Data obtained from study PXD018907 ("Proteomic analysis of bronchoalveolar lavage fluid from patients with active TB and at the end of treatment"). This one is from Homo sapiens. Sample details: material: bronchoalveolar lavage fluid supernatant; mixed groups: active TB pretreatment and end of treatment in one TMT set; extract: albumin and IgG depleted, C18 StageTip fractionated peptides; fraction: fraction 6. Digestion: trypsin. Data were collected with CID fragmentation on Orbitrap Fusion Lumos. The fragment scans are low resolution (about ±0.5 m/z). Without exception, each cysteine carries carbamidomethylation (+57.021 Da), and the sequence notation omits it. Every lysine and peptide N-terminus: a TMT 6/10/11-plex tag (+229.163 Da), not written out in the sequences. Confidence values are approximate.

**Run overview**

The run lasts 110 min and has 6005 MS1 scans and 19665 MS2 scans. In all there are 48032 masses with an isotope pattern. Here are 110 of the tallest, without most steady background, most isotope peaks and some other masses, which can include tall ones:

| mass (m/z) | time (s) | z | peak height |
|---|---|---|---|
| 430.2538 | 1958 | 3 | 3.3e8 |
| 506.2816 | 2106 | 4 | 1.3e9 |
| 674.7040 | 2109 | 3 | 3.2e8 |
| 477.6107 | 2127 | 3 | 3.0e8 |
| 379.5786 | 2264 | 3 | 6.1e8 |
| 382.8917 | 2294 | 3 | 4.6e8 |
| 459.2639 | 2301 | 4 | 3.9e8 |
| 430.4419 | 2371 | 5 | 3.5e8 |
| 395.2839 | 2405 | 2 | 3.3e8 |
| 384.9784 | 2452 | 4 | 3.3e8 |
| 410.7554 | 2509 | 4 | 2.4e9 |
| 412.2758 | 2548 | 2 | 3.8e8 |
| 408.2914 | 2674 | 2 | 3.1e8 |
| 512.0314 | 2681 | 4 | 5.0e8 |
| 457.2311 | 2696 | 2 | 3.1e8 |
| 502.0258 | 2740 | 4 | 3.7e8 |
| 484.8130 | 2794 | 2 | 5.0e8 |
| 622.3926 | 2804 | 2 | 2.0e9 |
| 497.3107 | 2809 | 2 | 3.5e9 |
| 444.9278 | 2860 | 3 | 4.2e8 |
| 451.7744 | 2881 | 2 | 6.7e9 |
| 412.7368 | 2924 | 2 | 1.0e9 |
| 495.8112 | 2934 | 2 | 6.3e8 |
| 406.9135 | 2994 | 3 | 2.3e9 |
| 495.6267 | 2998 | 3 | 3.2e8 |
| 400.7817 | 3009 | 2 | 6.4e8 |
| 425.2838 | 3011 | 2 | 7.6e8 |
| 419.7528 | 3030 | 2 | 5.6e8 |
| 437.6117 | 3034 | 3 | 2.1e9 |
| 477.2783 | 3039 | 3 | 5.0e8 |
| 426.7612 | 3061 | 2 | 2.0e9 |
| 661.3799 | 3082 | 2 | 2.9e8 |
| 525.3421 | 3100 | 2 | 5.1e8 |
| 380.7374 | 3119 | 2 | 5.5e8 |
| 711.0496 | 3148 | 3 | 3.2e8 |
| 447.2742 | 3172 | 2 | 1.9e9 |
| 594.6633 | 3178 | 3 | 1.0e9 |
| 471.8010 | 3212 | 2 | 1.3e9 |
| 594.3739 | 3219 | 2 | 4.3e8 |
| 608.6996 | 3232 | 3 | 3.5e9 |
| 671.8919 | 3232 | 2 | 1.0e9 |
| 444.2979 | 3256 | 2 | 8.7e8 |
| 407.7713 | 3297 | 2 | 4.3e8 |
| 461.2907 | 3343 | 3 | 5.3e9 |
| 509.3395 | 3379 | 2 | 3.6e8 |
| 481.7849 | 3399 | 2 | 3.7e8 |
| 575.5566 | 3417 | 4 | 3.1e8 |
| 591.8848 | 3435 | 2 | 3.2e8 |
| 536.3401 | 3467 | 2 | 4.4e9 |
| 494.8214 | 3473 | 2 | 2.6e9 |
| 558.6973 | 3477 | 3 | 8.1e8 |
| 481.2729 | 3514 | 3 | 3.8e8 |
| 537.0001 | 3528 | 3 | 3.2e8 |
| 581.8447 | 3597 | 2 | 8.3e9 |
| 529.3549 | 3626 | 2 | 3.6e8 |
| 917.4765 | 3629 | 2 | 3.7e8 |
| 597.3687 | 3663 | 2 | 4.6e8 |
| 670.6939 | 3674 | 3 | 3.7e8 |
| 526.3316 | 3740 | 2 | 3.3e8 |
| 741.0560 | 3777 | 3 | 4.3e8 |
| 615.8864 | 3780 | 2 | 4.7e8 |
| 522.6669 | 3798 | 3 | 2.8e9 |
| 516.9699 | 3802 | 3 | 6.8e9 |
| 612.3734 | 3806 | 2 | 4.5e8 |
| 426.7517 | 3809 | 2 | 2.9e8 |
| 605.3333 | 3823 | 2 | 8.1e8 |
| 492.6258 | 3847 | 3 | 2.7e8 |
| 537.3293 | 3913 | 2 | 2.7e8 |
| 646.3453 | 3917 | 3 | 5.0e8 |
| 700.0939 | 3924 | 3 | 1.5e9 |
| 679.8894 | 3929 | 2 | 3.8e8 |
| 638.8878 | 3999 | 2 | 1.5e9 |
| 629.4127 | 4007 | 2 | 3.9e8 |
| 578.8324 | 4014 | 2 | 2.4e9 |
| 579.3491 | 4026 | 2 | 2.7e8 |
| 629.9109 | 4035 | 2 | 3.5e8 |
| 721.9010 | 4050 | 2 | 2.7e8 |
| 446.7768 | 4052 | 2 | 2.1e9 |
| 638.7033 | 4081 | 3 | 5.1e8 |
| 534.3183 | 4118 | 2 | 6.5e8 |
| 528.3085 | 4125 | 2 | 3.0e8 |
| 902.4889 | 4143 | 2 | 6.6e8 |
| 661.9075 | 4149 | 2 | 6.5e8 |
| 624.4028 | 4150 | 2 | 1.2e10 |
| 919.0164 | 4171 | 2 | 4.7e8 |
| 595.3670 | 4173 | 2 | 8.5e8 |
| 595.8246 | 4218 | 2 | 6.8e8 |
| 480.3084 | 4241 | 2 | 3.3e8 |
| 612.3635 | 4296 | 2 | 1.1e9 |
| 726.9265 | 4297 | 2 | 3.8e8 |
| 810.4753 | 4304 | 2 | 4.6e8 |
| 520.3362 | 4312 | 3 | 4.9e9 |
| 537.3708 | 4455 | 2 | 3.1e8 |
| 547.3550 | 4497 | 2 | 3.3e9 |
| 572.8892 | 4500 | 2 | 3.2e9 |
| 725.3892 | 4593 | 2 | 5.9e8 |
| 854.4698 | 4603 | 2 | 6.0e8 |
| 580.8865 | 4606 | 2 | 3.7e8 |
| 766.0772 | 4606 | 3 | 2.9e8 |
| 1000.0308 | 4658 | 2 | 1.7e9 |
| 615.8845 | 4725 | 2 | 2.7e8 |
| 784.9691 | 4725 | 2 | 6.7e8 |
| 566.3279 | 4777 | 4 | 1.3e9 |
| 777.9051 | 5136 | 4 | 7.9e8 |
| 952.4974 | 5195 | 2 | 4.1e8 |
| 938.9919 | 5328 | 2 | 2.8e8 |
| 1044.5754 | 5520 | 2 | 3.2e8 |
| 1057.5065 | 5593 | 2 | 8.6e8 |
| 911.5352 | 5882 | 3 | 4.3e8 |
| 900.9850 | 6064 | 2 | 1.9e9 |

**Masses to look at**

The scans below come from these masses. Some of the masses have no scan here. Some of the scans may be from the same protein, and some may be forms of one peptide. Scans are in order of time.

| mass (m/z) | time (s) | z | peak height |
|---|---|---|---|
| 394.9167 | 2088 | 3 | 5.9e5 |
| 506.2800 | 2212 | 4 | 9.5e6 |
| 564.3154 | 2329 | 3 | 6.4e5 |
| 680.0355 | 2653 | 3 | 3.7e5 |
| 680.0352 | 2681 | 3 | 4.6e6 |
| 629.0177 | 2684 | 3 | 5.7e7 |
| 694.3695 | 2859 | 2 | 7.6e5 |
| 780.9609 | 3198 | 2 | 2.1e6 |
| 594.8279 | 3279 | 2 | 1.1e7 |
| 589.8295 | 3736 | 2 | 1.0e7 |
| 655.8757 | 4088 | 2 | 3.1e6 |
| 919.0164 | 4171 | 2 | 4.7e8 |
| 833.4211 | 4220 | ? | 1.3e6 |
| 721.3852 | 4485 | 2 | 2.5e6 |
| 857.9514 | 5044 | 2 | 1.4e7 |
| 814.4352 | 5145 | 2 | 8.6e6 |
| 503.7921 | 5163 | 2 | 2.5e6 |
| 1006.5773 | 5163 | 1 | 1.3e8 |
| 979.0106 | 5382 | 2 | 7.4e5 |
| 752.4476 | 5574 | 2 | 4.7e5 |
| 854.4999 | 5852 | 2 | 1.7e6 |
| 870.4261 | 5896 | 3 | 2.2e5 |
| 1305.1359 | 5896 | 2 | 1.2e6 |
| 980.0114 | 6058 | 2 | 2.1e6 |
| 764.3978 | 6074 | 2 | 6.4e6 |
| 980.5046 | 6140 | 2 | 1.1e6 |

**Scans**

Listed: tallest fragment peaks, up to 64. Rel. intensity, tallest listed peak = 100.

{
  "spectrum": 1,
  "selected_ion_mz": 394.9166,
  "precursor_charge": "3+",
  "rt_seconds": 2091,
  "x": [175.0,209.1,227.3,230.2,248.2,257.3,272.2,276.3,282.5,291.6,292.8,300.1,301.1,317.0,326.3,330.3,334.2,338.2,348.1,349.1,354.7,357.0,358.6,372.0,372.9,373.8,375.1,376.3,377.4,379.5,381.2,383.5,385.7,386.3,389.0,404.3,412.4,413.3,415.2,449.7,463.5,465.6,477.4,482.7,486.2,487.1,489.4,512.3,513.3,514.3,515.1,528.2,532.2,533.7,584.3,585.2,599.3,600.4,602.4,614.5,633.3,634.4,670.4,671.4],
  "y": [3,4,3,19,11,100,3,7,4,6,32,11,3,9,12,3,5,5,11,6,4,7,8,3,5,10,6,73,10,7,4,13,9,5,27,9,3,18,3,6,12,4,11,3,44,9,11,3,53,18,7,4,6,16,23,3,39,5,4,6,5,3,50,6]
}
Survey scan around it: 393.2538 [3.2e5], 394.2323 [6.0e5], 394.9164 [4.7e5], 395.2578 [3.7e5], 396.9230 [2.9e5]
Top hit: ANALAHK
Confidence: very high
Source protein: Hemoglobin subunit beta (HBB, P68871) (or a close relative)
Peak labels: 257.3 = y2++ or y5+++; 376.3 = y1; 513.3 = y2; 670.4 = b5; 486.2 = b3; 599.3 = b4; 292.8 = y3++; 389.0 = precursor-H2O+++; 584.3 = y3; 514.3 = y2 isotope; 300.1 = b4++; 377.4 = y1 isotope; 404.3 = b6++; 487.1 = b3 isotope; 671.4 = b5 isotope; 600.4 = b4 isotope; 415.2 = b2; 585.2 = y3 isotope

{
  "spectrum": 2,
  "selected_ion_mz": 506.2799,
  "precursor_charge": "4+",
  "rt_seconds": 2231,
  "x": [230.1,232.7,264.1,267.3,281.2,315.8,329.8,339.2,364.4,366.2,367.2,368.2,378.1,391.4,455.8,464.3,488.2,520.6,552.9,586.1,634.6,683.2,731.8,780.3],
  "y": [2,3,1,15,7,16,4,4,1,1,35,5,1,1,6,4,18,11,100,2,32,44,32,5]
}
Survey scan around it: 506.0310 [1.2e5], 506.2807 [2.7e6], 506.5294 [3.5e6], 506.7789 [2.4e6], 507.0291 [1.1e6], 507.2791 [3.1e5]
Top hit: HPPPPPFQNQQRPPR
Confidence: very high
Source protein: Proline-rich protein 4 (PRR4, Q16378)
Peak labels: 552.9 = y14+++; 683.2 = y11++; 367.2 = b1; 731.8 = y12++; 634.6 = y10++; 488.2 = y12+++; 520.6 = y13+++; 281.2 = b3++; 455.8 = y11+++; 780.3 = y13++; 368.2 = b1 isotope; 464.3 = b2; 339.2 = a1; 329.8 = b4++; 232.7 = b2++

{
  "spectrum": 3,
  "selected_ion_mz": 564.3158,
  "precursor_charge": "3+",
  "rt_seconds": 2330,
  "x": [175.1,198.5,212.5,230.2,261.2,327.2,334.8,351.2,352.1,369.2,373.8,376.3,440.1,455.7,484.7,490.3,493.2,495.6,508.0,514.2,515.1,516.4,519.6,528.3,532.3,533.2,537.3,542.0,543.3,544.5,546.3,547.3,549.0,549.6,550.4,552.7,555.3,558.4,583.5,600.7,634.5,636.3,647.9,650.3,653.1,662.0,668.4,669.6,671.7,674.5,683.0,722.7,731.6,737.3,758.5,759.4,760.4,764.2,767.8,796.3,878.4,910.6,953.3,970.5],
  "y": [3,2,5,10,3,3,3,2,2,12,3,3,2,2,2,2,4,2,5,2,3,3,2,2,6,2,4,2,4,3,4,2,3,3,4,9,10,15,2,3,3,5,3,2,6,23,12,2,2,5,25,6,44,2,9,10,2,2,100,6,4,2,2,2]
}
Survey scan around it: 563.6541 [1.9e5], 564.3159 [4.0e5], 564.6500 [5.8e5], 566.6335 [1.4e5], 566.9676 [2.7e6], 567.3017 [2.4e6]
Top hit: PPPFQNQQRPPR
Confidence: very high
Source protein: Proline-rich protein 4 (PRR4, Q16378)
Peak labels: 683.0 = y11++; 662.0 = b9++; 558.4 = precursor-H2O+++; 369.2 = y3; 668.4 = b4; 759.4 = b11++; 796.3 = b5; 636.3 = y5-NH3; 493.2 = a3; 634.5 = y10++; 175.1 = y1

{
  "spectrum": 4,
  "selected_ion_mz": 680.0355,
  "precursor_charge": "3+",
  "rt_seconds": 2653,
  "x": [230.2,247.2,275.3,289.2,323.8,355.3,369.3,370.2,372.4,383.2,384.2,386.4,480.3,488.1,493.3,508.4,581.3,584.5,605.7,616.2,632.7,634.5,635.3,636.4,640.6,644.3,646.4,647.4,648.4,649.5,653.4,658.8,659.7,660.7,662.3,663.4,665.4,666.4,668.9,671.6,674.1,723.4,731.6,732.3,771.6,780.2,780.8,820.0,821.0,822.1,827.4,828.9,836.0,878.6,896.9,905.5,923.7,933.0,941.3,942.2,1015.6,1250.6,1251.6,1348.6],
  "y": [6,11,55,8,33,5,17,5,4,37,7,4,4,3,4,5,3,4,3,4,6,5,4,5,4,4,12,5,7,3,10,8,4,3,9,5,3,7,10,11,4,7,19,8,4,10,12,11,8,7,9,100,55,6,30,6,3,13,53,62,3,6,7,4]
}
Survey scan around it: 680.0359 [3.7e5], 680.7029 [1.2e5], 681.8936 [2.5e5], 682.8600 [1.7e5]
Against scan 2, the neutral mass is about 15.99 Da heavier. Recurring here: scan 2's y10++, y12++ and y13++. Moved by the same mass, divided by the ion's charge: that scan's b1 to 383.2, b2 to 480.3, b3++ to 289.2.
Top hit: H[Oxidation]PPPPPFQNQQRPPR
Confidence: moderate
Other candidates: HP[Oxidation]PPPPFQNQQRPPR (very low)
Source protein: Proline-rich protein 4 (PRR4, Q16378), if the peptide is right
Peak labels, assuming the first: 828.9 = y14++; 383.2 = b1; 731.6 = y12++; 369.3 = y3; 933.0 = b14++; 646.4 = a4; 780.2 = y13++; 653.4 = y5; 289.2 = b3++; 384.2 = b1 isotope; 634.5 = y10++; 636.4 = y5-NH3; 355.3 = a1; 370.2 = y3 isotope; 480.3 = b2; 771.6 = b5; 386.4 = b5++; 1015.6 = b7

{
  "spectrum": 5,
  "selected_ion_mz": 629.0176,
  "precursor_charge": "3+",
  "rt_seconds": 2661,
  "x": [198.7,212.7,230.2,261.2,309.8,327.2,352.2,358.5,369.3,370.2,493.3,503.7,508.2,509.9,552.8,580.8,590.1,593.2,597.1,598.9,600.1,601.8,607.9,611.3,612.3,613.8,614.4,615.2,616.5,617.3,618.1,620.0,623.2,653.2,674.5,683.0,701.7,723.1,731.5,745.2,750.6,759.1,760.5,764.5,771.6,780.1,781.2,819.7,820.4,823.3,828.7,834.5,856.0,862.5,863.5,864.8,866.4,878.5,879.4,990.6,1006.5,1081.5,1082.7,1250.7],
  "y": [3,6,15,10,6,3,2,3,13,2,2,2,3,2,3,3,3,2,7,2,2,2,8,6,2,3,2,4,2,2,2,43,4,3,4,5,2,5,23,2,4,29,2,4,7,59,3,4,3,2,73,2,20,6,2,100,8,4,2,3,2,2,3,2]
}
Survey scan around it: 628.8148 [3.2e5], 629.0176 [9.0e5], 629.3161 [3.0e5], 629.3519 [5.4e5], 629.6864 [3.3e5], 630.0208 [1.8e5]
Relative to scan 2, this peptide measures about 137.06 Da lighter. Recurring here: scan 2's y11++, y12++ and y13++. Shifted by that mass, divided by the ion's charge: scan 2's b2 to 327.2 (b1 here), b4++ to 261.2 (b3++ here).
Top hit: PPPPPFQNQQRPPR
Confidence: very high
Source protein: Proline-rich protein 4 (PRR4, Q16378)
Peak labels: 780.1 = y13++; 759.1 = b11++; 731.5 = y12++; 856.0 = b13++; 369.3 = y3; 261.2 = b3++; 607.9 = b9-H2O++; 862.5 = b6; 683.0 = y11++; 623.2 = precursor-H2O+++; 878.5 = y7-NH3; 764.5 = y6-NH3; 552.8 = b8++; 990.6 = b7; 327.2 = b1; 508.2 = y4-NH3; 493.3 = a3; 863.5 = b6 isotope; 879.4 = y7-NH3 isotope; 370.2 = y3 isotope

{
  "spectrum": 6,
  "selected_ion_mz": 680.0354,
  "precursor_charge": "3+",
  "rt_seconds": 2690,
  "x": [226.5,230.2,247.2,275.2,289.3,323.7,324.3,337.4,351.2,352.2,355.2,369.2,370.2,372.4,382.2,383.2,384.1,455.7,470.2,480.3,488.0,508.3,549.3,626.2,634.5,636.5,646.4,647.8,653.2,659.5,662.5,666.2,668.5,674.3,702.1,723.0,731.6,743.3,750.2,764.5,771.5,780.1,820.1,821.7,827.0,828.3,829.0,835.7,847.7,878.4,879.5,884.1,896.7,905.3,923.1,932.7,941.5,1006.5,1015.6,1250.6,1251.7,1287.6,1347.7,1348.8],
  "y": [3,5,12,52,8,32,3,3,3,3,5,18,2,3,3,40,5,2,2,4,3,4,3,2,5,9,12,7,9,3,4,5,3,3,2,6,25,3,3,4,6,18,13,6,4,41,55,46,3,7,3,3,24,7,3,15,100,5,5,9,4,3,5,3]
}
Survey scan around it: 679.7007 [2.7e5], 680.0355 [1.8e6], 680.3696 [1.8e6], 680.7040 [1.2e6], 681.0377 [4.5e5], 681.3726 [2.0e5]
Compared with scan 2, this peptide measures about 15.99 Da heavier. The peaks in common include scan 2's y10++, y12++ and y13++. Shifted by that mass, divided by the ion's charge: scan 2's b1 to 383.2, b2 to 480.3, b3++ to 289.3.
Top hit: H[Oxidation]PPPPPFQNQQRPPR
Confidence: moderate
Source protein: Proline-rich protein 4 (PRR4, Q16378), if the peptide is right
Peak labels: 835.7 = b12++; 828.3 = y14++; 383.2 = b1; 731.6 = y12++; 780.1 = y13++; 369.2 = y3; 932.7 = b14++; 820.1 = y14-NH3++; 646.4 = a4; 653.2 = y5; 636.5 = y5-NH3; 1250.6 = y10-NH3; 289.3 = b3++; 355.2 = a1; 634.5 = y10++; 1015.6 = b7; 384.1 = b1 isotope; 1251.7 = y10-NH3 isotope; 480.3 = b2; 352.2 = y3-NH3; 884.1 = b13++; 351.2 = y3-H2O; 549.3 = a3; 370.2 = y3 isotope

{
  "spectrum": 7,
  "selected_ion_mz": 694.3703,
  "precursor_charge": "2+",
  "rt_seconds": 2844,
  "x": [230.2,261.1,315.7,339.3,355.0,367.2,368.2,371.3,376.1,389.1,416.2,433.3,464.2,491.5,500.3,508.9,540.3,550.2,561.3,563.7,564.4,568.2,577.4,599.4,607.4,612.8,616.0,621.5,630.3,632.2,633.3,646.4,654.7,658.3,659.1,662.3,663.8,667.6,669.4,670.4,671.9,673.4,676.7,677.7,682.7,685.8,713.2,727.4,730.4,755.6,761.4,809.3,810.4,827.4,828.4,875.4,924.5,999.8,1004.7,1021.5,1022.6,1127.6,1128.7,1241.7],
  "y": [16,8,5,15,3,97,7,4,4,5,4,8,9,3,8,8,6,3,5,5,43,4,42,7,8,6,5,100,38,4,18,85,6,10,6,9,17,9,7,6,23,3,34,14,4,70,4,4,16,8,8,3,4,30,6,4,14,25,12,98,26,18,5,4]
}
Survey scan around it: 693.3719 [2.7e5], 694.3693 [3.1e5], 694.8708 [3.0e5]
Top hit: HPPPPPFQNQ
Confidence: very high
Source protein: Proline-rich protein 4 (PRR4, Q16378)
Peak labels: 621.5 = b9++; 1021.5 = y9; 367.2 = b1; 685.8 = precursor-H2O++; 564.4 = b8++; 630.3 = a4; 827.4 = y7; 1022.6 = y9 isotope; 633.3 = y5; 1127.6 = b8; 730.4 = y6; 339.3 = a1; 924.5 = y8; 658.3 = b4; 464.2 = b2; 755.6 = b5; 261.1 = y2; 368.2 = b1 isotope; 828.4 = y7 isotope; 1128.7 = b8 isotope; 561.3 = b3; 389.1 = y3; 810.4 = y7-NH3; 1241.7 = b9; 371.3 = y3-H2O

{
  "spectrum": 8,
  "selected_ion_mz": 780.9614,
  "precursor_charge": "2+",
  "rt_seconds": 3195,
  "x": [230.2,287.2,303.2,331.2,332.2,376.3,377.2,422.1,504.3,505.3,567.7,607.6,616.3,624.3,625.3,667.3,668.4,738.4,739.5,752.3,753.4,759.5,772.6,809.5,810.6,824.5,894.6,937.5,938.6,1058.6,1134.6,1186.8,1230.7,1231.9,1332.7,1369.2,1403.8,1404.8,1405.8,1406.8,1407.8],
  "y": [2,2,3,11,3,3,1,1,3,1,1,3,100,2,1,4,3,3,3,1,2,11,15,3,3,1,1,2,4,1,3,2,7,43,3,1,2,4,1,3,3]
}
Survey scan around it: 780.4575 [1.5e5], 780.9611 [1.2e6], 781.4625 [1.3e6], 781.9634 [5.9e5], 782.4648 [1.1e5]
Top hit: TPPVQAAYQK
Confidence: very high
Source protein: Hemoglobin subunit beta (HBB, P68871) (or a close relative)
Peak labels: 616.3 = y9++; 331.2 = b1; 1230.7 = y9; 667.3 = y3; 809.5 = y5; 738.4 = y4; 303.2 = a1; 376.3 = y1; 504.3 = y2; 894.6 = b7; 505.3 = y2 isotope

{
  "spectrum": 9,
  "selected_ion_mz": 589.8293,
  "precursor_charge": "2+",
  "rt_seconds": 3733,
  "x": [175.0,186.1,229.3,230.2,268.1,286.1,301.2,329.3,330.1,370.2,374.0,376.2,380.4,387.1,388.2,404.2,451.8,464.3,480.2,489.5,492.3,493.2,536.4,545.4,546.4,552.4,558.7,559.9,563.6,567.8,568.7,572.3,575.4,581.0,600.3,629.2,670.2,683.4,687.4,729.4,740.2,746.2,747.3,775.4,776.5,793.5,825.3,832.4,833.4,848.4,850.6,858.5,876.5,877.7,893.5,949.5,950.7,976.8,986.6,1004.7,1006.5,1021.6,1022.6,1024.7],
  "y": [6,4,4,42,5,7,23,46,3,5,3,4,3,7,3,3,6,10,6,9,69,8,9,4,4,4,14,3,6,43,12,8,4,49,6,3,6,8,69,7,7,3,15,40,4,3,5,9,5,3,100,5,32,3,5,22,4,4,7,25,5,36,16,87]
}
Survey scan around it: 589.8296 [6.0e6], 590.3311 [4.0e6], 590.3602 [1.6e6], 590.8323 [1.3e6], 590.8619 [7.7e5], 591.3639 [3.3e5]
Top hit: VYPWTQR
Confidence: very high
Source protein: Hemoglobin subunit beta (HBB, P68871) (or a close relative)
Peak labels: 850.6 = y6; 492.3 = b2; 687.4 = y5; 581.0 = precursor-H2O++; 329.3 = b1; 775.4 = b4; 876.5 = b5; 1004.7 = b6; 301.2 = a1; 464.3 = a2; 832.4 = y6-H2O; 572.3 = y4-H2O or b3-NH3; 493.2 = b2 isotope; 286.1 = y2-NH3; 387.1 = y3-NH3; 986.6 = b6-H2O; 175.0 = y1; 858.5 = b5-H2O; 776.5 = b4 isotope; 877.7 = b5 isotope; 404.2 = y3

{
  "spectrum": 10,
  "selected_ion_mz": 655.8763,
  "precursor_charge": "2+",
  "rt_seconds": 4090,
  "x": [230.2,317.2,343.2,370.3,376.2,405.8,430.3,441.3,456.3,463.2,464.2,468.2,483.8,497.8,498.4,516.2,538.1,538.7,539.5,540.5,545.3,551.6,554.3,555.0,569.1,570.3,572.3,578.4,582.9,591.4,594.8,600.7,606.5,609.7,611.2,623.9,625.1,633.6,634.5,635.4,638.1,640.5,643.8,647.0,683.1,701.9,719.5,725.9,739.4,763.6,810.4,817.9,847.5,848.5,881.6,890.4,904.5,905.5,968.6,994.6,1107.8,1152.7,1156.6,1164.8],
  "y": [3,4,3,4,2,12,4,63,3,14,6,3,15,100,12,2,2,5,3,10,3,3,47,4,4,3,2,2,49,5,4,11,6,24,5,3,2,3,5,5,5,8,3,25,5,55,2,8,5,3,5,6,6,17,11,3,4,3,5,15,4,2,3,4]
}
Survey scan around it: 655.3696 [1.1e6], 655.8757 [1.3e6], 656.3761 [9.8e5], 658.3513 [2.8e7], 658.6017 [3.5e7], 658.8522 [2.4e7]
Top hit: LMHQAALLGQ
Confidence: very high
Source protein: Thioredoxin reductase 1, cytoplasmic (TXNRD1, Q16881) (or a close relative)
Peak labels: 497.8 = b7++; 441.3 = b6++; 582.9 = b9++; 554.3 = b8++; 647.0 = precursor-H2O++; 994.6 = b7; 405.8 = b5++; 881.6 = b6; 611.2 = b3; 968.6 = y9; 810.4 = b5; 739.4 = b4; 1107.8 = b8; 317.2 = y3; 1164.8 = b9; 430.3 = y4; 343.2 = b1; 456.3 = b2-H2O; 572.3 = y6

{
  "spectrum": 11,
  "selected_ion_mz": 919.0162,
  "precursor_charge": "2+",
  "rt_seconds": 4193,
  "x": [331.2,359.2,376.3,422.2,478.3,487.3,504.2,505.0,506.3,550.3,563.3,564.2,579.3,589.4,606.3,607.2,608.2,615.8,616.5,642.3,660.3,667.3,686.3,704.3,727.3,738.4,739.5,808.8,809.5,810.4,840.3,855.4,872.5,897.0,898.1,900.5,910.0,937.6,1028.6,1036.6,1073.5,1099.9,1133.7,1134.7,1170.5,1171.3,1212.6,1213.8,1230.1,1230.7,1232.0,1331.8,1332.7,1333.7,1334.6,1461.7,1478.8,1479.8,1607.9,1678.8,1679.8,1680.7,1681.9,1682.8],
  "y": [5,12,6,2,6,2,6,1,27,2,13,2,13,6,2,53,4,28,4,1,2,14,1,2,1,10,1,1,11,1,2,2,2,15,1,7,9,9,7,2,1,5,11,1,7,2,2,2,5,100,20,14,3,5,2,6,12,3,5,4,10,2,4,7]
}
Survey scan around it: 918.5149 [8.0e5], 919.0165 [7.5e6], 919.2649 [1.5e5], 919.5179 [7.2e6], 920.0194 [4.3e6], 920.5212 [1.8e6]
Against scan 8, the neutral mass is about 276.11 Da heavier. Shared peaks include scan 8's y1, y2, y3, y4, y5, y9 and y9++. Shifted by that mass: that scan's b1 to 607.2 (b3 here), b7 to 1170.5 (b9 here).
Top hit: EFTPPVQAAYQK
Confidence: very high
Source protein: Hemoglobin subunit beta (HBB, P68871) (or a close relative)
Peak labels: 1230.7 = y9; 607.2 = b3; 615.8 = y9++; 506.3 = b2; 667.3 = y3; 1331.8 = y10; 579.3 = a3; 359.2 = b1; 1478.8 = y11; 1133.7 = y8; 809.5 = y5; 738.4 = y4; 910.0 = precursor-H2O++; 937.6 = y6; 1170.5 = b9; 900.5 = b6; 1028.6 = b7; 478.3 = a2; 504.2 = y2; 376.3 = y1; 589.4 = b3-H2O; 331.2 = a1; 1333.7 = b10; 608.2 = b3 isotope; 1479.8 = y11 isotope; 1332.7 = y10 isotope; 1036.6 = y7; 872.5 = a6; 1213.8 = y9-NH3; 1171.3 = b9 isotope; 704.3 = b4; 1334.6 = b10 isotope; 810.4 = y5 isotope; 1134.7 = y8 isotope; 739.5 = y4 isotope

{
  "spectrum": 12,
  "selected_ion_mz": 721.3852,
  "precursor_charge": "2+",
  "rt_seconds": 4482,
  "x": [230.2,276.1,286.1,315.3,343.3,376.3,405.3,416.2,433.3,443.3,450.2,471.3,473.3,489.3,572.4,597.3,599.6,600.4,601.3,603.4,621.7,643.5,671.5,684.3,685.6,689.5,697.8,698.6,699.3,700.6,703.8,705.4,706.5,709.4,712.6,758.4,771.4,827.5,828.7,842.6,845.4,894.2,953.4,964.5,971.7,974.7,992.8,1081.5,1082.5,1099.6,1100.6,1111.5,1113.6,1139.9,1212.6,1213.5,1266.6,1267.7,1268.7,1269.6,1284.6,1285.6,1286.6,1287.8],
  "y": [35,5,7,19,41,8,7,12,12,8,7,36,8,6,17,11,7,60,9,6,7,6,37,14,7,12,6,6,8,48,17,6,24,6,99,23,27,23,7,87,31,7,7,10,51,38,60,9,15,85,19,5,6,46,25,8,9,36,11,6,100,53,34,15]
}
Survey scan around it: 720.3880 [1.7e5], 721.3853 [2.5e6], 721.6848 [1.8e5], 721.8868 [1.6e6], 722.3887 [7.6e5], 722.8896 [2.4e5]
Top hit: LQEASSFFQR
Confidence: very high
Source protein: Proline-rich protein 4 (PRR4, Q16378)
Peak labels: 712.6 = precursor-H2O++; 842.6 = y7; 1099.6 = y9; 600.4 = b3; 971.7 = y8; 343.3 = b1; 671.5 = b4; 471.3 = b2; 1267.7 = b9; 845.4 = b6; 771.4 = y6; 827.5 = b6-H2O; 758.4 = b5; 315.3 = a1; 1100.6 = y9 isotope; 572.4 = a3; 1082.5 = y9-NH3; 684.3 = y5; 433.3 = y3-NH3; 597.3 = y4; 1268.7 = b9 isotope; 1081.5 = y9-H2O; 601.3 = b3 isotope; 443.3 = a2; 286.1 = y2-NH3; 450.2 = y3; 643.5 = a4

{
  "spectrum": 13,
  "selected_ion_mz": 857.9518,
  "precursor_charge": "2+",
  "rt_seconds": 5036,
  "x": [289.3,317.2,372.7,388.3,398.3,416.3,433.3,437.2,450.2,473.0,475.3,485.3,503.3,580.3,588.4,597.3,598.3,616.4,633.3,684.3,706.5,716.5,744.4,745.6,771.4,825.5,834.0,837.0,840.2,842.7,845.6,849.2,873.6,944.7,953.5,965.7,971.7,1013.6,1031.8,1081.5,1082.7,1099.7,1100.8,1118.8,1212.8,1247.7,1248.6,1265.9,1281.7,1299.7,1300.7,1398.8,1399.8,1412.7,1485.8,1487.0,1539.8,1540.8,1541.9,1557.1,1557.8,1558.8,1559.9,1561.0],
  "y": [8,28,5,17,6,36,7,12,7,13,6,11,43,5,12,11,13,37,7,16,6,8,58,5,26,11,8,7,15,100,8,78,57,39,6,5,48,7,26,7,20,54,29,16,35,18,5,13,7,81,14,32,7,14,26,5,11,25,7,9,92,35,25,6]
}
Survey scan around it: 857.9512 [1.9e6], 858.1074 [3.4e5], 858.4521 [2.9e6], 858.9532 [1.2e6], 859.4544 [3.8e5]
Relative to scan 12, this peptide measures about 273.13 Da heavier. The peaks in common include scan 12's y3, y4, y5, y6, y7, y8 and y9. Moved by the same mass: scan 12's b1 to 616.4 (b4 here), b2 to 744.4 (b5 here), b3 to 873.6 (b6 here), b4 to 944.7 (b7 here), b5 to 1031.8 (b8 here).
Top hit: SVSLQEASSFFQR
Confidence: very high
Source protein: Proline-rich protein 4 (PRR4, Q16378)
Peak labels: 842.7 = y7; 1299.7 = y11; 849.2 = precursor-H2O++; 744.4 = b5; 873.6 = b6; 1099.7 = y9; 971.7 = y8; 503.3 = b3; 944.7 = b7; 616.4 = b4; 416.3 = b2; 1212.8 = y10; 1398.8 = y12; 1100.8 = y9 isotope; 317.2 = b1; 771.4 = y6; 1031.8 = b8; 1540.8 = b12; 1082.7 = y9-NH3; 1247.7 = b10-H2O; 388.3 = a2; 1118.8 = b9; 684.3 = y5; 1412.7 = b11; 1300.7 = y11 isotope; 1265.9 = b10; 598.3 = b4-H2O; 588.4 = a4; 597.3 = y4; 485.3 = b3-H2O; 825.5 = y7-NH3; 289.3 = a1; 845.6 = a6; 716.5 = a5; 1013.6 = b8-H2O; 1281.7 = y11-H2O; 1081.5 = y9-H2O; 1399.8 = y12 isotope; 433.3 = y3-NH3; 450.2 = y3; 1541.9 = b12 isotope; 398.3 = b2-H2O; 953.5 = y8-H2O; 475.3 = a3; 580.3 = y4-NH3

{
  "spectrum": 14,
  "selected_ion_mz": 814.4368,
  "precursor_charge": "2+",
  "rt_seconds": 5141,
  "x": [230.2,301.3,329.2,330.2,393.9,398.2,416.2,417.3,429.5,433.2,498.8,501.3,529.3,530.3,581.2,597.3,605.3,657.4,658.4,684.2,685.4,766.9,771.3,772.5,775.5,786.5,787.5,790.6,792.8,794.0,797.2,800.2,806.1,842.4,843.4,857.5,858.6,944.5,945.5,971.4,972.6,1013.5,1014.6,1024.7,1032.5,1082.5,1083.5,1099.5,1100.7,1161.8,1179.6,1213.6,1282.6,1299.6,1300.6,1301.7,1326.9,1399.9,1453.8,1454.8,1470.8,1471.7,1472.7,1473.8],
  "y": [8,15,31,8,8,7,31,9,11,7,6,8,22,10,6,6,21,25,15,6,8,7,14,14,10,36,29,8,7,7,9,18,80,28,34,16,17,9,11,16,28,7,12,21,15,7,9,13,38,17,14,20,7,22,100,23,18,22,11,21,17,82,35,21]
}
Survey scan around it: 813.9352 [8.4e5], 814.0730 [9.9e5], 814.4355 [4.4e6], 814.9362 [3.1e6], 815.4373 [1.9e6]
Against scan 13, the neutral mass is about 87.03 Da lighter. Shared peaks include scan 13's y4, y5, y6, y7, y8, y9 and y11. Moved by the same mass: scan 13's b2 to 329.2 (b1 here), b3 to 416.2 (b2 here), b4 to 529.3 (b3 here), b5 to 657.4 (b4 here), b6 to 786.5 (b5 here).
Top hit: VSLQEASSFFQR
Confidence: very high
Source protein: Proline-rich protein 4 (PRR4, Q16378)
Peak labels: 786.5 = b5; 416.2 = b2; 329.2 = b1; 842.4 = y7; 657.4 = b4; 529.3 = b3; 1299.6 = y11; 857.5 = b6; 971.4 = y8; 301.3 = a1; 771.3 = y6; 1099.5 = y9; 1014.6 = b8-NH3; 1453.8 = b11; 530.3 = b3 isotope; 417.3 = b2 isotope; 944.5 = b7; 501.3 = a3; 1013.5 = b8-H2O; 1082.5 = y9-NH3; 1282.6 = y11-NH3; 433.2 = y3-NH3; 398.2 = b2-H2O; 597.3 = y4; 684.2 = y5

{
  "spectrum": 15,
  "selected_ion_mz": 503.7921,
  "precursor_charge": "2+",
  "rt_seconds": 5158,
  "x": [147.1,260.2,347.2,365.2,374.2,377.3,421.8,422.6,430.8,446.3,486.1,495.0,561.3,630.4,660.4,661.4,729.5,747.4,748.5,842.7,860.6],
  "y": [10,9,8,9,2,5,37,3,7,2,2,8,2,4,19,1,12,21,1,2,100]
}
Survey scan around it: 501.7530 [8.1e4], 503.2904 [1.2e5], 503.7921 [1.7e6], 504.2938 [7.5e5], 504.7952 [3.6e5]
Top hit: FPSVSLQ
Confidence: very high
Source protein: Proline-rich protein 4 (PRR4, Q16378)
Peak labels: 860.6 = b6; 747.4 = b5; 660.4 = b4; 729.5 = b5-H2O; 147.1 = y1; 260.2 = y2; 495.0 = precursor-H2O++; 347.2 = y3; 377.3 = b1; 630.4 = y6; 561.3 = b3; 661.4 = b4 isotope; 748.5 = b5 isotope

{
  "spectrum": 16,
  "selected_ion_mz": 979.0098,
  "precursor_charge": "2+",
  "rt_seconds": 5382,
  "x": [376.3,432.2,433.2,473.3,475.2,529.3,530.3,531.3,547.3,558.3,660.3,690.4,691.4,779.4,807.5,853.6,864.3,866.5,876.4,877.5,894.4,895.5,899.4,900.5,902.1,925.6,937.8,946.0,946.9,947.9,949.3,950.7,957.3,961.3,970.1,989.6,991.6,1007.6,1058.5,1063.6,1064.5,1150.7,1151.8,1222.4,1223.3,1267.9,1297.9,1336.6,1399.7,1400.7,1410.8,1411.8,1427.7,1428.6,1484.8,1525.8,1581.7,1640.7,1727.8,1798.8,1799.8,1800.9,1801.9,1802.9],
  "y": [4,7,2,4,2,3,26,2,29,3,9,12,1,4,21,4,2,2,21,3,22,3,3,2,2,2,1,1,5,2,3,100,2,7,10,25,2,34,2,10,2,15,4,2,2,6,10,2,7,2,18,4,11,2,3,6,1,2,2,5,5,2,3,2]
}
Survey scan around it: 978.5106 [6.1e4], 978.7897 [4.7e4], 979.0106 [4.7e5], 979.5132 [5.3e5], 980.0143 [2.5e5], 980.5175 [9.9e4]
Top hit: SDDLFSLPYCPGK
Confidence: very high
Source protein: Thioredoxin reductase 1, cytoplasmic (TXNRD1, Q16881) (or a close relative)
Peak labels: 950.7 = y6; 1007.6 = b7; 547.3 = b3; 530.3 = y3; 989.6 = b7-H2O; 894.4 = b6; 807.5 = b5; 876.4 = b6-H2O; 1410.8 = y10; 1150.7 = y8; 690.4 = y4; 1427.7 = b10; 1297.9 = y9; 970.1 = precursor-H2O++; 1063.6 = y7; 660.3 = b4; 432.2 = b2; 1399.7 = a10; 1525.8 = y11; 1267.9 = b9; 853.6 = y5; 779.4 = a5; 376.3 = y1; 1411.8 = y10 isotope; 1151.8 = y8 isotope; 895.5 = b6 isotope; 877.5 = b6-H2O isotope; 529.3 = b3-H2O; 866.5 = a6; 1428.6 = b10 isotope; 531.3 = y3 isotope; 1064.5 = y7 isotope; 691.4 = y4 isotope

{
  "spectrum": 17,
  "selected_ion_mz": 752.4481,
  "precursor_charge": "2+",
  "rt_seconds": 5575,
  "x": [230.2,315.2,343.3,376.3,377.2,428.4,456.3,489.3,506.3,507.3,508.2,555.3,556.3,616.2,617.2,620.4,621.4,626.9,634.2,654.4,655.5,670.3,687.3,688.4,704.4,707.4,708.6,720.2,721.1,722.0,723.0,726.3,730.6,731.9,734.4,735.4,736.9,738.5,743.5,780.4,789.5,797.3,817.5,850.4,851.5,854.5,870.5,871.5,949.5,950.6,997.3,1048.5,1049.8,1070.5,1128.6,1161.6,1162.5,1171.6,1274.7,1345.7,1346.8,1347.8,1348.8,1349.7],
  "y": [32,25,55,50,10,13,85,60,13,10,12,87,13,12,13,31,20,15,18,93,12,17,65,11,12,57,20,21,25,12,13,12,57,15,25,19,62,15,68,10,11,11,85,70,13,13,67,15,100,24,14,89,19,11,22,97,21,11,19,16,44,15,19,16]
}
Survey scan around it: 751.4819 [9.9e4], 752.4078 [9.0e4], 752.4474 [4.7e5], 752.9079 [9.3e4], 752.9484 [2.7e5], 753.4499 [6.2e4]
Relative to scan 9, the neutral mass is about 325.24 Da heavier. Recurring here: that scan's y5 and y6. Moved by the same mass: scan 9's b1 to 654.4 (b4 here), b2 to 817.5 (b5 here).
Top hit: LLVVYPWTQR
Confidence: very high
Source protein: Hemoglobin subunit beta (HBB, P68871) (or a close relative)
Peak labels: 949.5 = y7; 1161.6 = y9; 654.4 = b4; 1048.5 = y8; 555.3 = b3; 817.5 = b5; 456.3 = b2; 850.4 = y6; 743.5 = precursor-H2O++; 687.3 = y5; 343.3 = b1; 315.2 = a1; 950.6 = y7 isotope; 1162.5 = y9 isotope; 670.3 = y5-NH3; 851.5 = y6 isotope; 556.3 = b3 isotope; 428.4 = a2; 655.5 = b4 isotope; 789.5 = a5; 688.4 = y5 isotope

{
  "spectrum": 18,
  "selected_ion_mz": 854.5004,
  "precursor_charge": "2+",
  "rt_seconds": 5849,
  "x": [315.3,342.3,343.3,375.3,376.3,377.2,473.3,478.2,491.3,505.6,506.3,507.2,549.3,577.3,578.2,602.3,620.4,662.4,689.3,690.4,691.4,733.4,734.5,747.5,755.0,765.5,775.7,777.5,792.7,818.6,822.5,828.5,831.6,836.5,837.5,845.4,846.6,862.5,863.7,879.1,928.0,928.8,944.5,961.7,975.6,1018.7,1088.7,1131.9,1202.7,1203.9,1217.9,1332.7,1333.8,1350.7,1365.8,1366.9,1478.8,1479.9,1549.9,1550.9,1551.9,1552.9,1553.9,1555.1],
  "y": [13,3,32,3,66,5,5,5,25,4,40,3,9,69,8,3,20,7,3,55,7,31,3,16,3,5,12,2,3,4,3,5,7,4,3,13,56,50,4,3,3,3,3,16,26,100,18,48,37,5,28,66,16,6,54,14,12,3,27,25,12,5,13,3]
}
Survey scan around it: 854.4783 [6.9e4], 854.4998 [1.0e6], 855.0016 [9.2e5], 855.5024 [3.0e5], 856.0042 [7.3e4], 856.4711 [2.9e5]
Top hit: IYAIGDILEDK
Confidence: very high
Source protein: Thioredoxin reductase 1, cytoplasmic (TXNRD1, Q16881)
Peak labels: 1018.7 = y7; 577.3 = b3; 376.3 = y1; 1332.7 = b10; 846.6 = y5; 690.4 = b4; 1365.8 = y10; 862.5 = b6; 1131.9 = y8; 506.3 = b2; 1202.7 = y9; 343.3 = b1; 733.4 = y4; 1217.9 = b9; 975.6 = b7; 491.3 = y2; 620.4 = y3; 1088.7 = b8; 961.7 = y6; 1333.8 = b10 isotope; 747.5 = b5; 1366.9 = y10 isotope; 315.3 = a1; 845.4 = precursor-H2O++; 549.3 = a3; 578.2 = b3 isotope; 662.4 = a4; 691.4 = b4 isotope; 478.2 = a2; 1203.9 = y9 isotope; 828.5 = y5-H2O; 377.2 = y1 isotope; 473.3 = y2-H2O; 507.2 = b2 isotope; 734.5 = y4 isotope; 944.5 = y6-NH3

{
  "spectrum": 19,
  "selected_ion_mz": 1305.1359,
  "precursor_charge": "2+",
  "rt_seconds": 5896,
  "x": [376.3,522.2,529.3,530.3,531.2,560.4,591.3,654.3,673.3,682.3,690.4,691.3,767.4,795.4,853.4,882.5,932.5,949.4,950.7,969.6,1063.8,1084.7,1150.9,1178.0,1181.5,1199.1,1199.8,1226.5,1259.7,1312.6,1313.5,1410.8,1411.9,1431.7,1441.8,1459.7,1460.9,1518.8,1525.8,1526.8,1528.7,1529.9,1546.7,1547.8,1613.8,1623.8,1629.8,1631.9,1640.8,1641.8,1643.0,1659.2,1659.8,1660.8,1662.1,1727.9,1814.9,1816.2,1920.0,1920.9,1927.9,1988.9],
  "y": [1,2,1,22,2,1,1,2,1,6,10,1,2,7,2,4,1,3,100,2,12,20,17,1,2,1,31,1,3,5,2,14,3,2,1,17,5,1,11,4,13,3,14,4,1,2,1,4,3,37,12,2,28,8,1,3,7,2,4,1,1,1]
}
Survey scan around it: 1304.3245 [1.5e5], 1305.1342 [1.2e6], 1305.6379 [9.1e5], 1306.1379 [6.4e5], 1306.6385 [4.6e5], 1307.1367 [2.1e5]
Compared with scan 16, the neutral mass is about 652.25 Da heavier. The peaks in common include scan 16's y3, y4, y5, y6, y7, y8, y10 and y11. Shifted by that mass: that scan's b2 to 1084.7 (b7 here), b3 to 1199.8 (b8 here), b4 to 1312.6 (b9 here), b5 to 1459.7 (b10 here), b6 to 1546.7 (b11 here).
Top hit: EYCISSDDLFSLPYCPGK
Confidence: very high
Source protein: Thioredoxin reductase 1, cytoplasmic (TXNRD1, Q16881)
Peak labels: 950.7 = y6; 1641.8 = b12-H2O; 1199.8 = b8; 1659.8 = b12; 530.3 = y3; 1084.7 = b7; 1150.9 = y8; 1459.7 = b10; 1410.8 = y10; 1546.7 = b11; 1528.7 = b11-H2O; 1063.8 = y7; 1525.8 = y11; 690.4 = y4; 1660.8 = b12 isotope; 795.4 = b4; 1814.9 = y14; 682.3 = b3; 1460.9 = b10 isotope; 1312.6 = b9; 882.5 = b5; 1920.0 = b14; 1547.8 = b11 isotope; 1631.9 = a12; 1526.8 = y11 isotope; 1727.9 = y13; 1640.8 = y12; 1411.9 = y10 isotope; 1529.9 = b11-H2O isotope; 522.2 = b2; 654.3 = a3; 969.6 = b6; 853.4 = y5; 1431.7 = a10; 531.2 = y3 isotope; 1313.5 = b9 isotope; 1181.5 = b8-H2O; 1920.9 = b14 isotope; 376.3 = y1; 691.3 = y4 isotope

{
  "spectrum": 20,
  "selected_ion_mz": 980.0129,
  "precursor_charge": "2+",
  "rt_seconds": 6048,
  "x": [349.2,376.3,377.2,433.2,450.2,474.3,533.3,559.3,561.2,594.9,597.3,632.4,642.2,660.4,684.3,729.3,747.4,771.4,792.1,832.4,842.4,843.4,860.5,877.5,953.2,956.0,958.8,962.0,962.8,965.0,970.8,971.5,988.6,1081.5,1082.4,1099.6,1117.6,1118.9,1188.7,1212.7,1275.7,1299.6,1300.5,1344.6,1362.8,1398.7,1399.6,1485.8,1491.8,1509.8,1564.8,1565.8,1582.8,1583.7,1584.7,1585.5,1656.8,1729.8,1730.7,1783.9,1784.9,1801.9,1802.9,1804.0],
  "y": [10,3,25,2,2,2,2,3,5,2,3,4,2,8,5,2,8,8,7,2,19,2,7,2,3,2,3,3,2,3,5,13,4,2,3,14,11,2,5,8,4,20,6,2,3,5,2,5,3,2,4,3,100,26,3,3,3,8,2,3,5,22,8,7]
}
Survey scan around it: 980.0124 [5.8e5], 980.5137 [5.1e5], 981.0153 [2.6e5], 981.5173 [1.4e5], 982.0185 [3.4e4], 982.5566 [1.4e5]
Against scan 13, this peptide measures about 244.12 Da heavier. The peaks in common include that scan's y4, y5, y6, y7, y8, y10, y11 and y12. Shifted by that mass: that scan's b1 to 561.2 (b3 here), b2 to 660.4 (b4 here), b3 to 747.4 (b5 here), b4 to 860.5 (b6 here), b5 to 988.6 (b7 here).
Top hit: FPSVSLQEASSFFQR
Confidence: very high
Source protein: Proline-rich protein 4 (PRR4, Q16378)
Peak labels: 1582.8 = y14; 1583.7 = y14 isotope; 377.2 = b1; 1299.6 = y11; 842.4 = y7; 1099.6 = y9 or b8-H2O; 971.5 = y8; 1117.6 = b8; 349.2 = a1; 1212.7 = y10; 660.4 = b4; 747.4 = b5; 771.4 = y6; 792.1 = y14++; 860.5 = b6; 1300.5 = y11 isotope; 1188.7 = b9; 561.2 = b3; 1485.8 = y13; 1784.9 = b14; 684.3 = y5; 1398.7 = y12; 1564.8 = y14-H2O; 632.4 = a4; 1275.7 = b10; 988.6 = b7; 1656.8 = b13; 597.3 = y4; 1491.8 = b12-H2O; 1362.8 = b11; 1509.8 = b12; 843.4 = y7 isotope; 474.3 = b2; 533.3 = a3; 1399.6 = y12 isotope; 1081.5 = y9-H2O; 450.2 = y3

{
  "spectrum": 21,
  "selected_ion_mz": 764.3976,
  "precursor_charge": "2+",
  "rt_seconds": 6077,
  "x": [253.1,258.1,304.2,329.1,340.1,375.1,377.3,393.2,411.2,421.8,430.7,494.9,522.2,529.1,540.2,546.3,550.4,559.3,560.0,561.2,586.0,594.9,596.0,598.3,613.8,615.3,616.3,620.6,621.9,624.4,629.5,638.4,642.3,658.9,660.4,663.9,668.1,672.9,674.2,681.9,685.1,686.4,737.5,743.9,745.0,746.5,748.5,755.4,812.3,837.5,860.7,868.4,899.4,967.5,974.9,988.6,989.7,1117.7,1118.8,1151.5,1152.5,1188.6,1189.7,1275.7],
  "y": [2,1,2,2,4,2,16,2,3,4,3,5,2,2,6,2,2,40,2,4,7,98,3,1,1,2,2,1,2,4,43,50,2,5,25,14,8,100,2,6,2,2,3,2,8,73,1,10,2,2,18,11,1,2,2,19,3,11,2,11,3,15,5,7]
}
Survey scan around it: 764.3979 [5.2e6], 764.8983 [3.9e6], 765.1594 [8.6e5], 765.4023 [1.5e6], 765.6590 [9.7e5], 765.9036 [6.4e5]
Relative to scan 20, the neutral mass is about 431.23 Da lighter. The peaks in common include that scan's b1, b3, b4, b6, b7, b8, b9 and b10. Moved by the same mass: scan 20's y5 to 253.1 (y2 here), y6 to 340.1 (y3 here), y7 to 411.2 (y4 here), y8 to 540.2 (y5 here), y11 to 868.4 (y8 here).
Top hit: FPSVSLQEASSF
Confidence: very high
Source protein: Proline-rich protein 4 (PRR4, Q16378)
Peak labels: 660.4 = b4; 988.6 = b7; 860.7 = b6; 377.3 = b1; 1188.6 = b9; 1117.7 = b8; 868.4 = y8; 1151.5 = y11; 755.4 = precursor-H2O++; 668.1 = y6; 1275.7 = b10; 540.2 = y5; 1189.7 = b9 isotope; 340.1 = y3; 561.2 = b3; 989.7 = b7 isotope; 1152.5 = y11 isotope; 411.2 = y4; 253.1 = y2; 1118.8 = b8 isotope

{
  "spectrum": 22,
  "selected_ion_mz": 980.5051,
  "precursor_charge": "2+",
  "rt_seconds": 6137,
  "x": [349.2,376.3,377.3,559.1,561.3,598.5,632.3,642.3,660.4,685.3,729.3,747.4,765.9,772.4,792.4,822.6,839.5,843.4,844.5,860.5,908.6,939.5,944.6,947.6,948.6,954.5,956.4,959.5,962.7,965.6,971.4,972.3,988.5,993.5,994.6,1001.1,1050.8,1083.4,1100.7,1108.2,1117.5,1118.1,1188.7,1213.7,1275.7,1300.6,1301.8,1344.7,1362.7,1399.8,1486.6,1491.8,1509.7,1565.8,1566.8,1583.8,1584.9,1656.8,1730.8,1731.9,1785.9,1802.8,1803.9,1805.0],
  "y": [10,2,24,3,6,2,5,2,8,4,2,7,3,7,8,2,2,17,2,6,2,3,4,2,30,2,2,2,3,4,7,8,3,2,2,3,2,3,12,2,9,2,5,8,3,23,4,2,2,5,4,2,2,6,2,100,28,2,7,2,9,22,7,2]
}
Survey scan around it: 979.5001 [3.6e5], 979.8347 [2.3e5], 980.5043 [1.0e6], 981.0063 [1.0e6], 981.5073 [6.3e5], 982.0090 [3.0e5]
Relative to scan 20, this peptide measures about 0.98 Da heavier. The peaks in common include scan 20's b7, b8, b9, b10, b11, b12, b13 and y14++.
Top hit: FPSVSLQEASSFFQ[Deamidated]R
Confidence: very high
Source protein: Proline-rich protein 4 (PRR4, Q16378)
Peak labels: 1583.8 = y14; 1584.9 = y14 isotope; 377.3 = b1; 1300.6 = y11; 843.4 = y7; 1100.7 = b8-NH3 or y9; 349.2 = a1; 1785.9 = b14; 1117.5 = b8; 660.4 = b4; 1213.7 = y10; 792.4 = y14++; 747.4 = b5; 772.4 = y6; 860.5 = b6; 1565.8 = y14-H2O; 561.3 = b3; 1188.7 = b9; 632.3 = a4; 1399.8 = y12; 1301.8 = y11 isotope; 1486.6 = y13; 685.3 = y5; 1275.7 = b10; 988.5 = b7; 1083.4 = y9-NH3; 1509.7 = b12; 954.5 = y8-H2O; 729.3 = b5-H2O; 1344.7 = b11-H2O; 1656.8 = b13; 1491.8 = b12-H2O; 1362.7 = b11; 844.5 = y7 isotope

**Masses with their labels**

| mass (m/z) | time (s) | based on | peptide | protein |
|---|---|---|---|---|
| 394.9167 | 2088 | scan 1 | ANALAHK | HBB (or a close relative) |
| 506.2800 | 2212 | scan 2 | HPPPPPFQNQQRPPR | PRR4 |
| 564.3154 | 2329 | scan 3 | PPPFQNQQRPPR | PRR4 |
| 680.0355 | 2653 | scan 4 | H[Oxidation]PPPPPFQNQQRPPR (uncertain) | PRR4, if the peptide is right |
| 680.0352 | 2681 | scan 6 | H[Oxidation]PPPPPFQNQQRPPR (uncertain) | PRR4, if the peptide is right |
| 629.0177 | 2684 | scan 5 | PPPPPFQNQQRPPR | PRR4 |
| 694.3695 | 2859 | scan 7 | HPPPPPFQNQ | PRR4 |
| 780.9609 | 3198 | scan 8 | TPPVQAAYQK | HBB (or a close relative) |
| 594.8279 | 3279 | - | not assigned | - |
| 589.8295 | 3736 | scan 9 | VYPWTQR | HBB (or a close relative) |
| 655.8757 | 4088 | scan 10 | LMHQAALLGQ | TXNRD1 (or a close relative) |
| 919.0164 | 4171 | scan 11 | EFTPPVQAAYQK | HBB (or a close relative) |
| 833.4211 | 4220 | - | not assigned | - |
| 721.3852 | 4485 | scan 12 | LQEASSFFQR | PRR4 |
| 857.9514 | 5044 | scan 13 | SVSLQEASSFFQR | PRR4 |
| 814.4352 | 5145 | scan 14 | VSLQEASSFFQR | PRR4 |
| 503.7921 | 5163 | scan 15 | FPSVSLQ | PRR4 |
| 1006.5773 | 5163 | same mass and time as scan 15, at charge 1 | FPSVSLQ | PRR4 |
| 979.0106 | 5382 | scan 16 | SDDLFSLPYCPGK | TXNRD1 (or a close relative) |
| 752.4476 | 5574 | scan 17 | LLVVYPWTQR | HBB (or a close relative) |
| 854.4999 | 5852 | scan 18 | IYAIGDILEDK | TXNRD1 |
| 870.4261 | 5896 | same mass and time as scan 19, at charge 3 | EYCISSDDLFSLPYCPGK | TXNRD1 |
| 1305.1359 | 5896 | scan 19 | EYCISSDDLFSLPYCPGK | TXNRD1 |
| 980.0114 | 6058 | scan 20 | FPSVSLQEASSFFQR | PRR4 |
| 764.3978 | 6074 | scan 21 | FPSVSLQEASSF | PRR4 |
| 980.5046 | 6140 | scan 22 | FPSVSLQEASSFFQ[Deamidated]R | PRR4 |

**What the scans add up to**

- Scans 1, 8, 9, 11 and 17: 5 peptides of Hemoglobin subunit beta (HBB, P68871). These scans cover residues 32-41, 122-133 and 139-145 of its 147 residues. 3 of the peptides could also come from a close relative.
- Scans 2, 3, 5, 7, 12, 13, 14, 15, 20, 21 and 22: 10 peptides of Proline-rich protein 4 (PRR4, Q16378). These scans cover residues 82-96 and 107-121 of its 134 residues. Scans 4 and 6 may belong here too.
- Scans 10, 16, 18 and 19: 4 peptides of Thioredoxin reductase 1, cytoplasmic (TXNRD1, Q16881). These scans cover residues 219-228, 325-342 and 479-489 of its 649 residues. 2 of the peptides could also come from a close relative.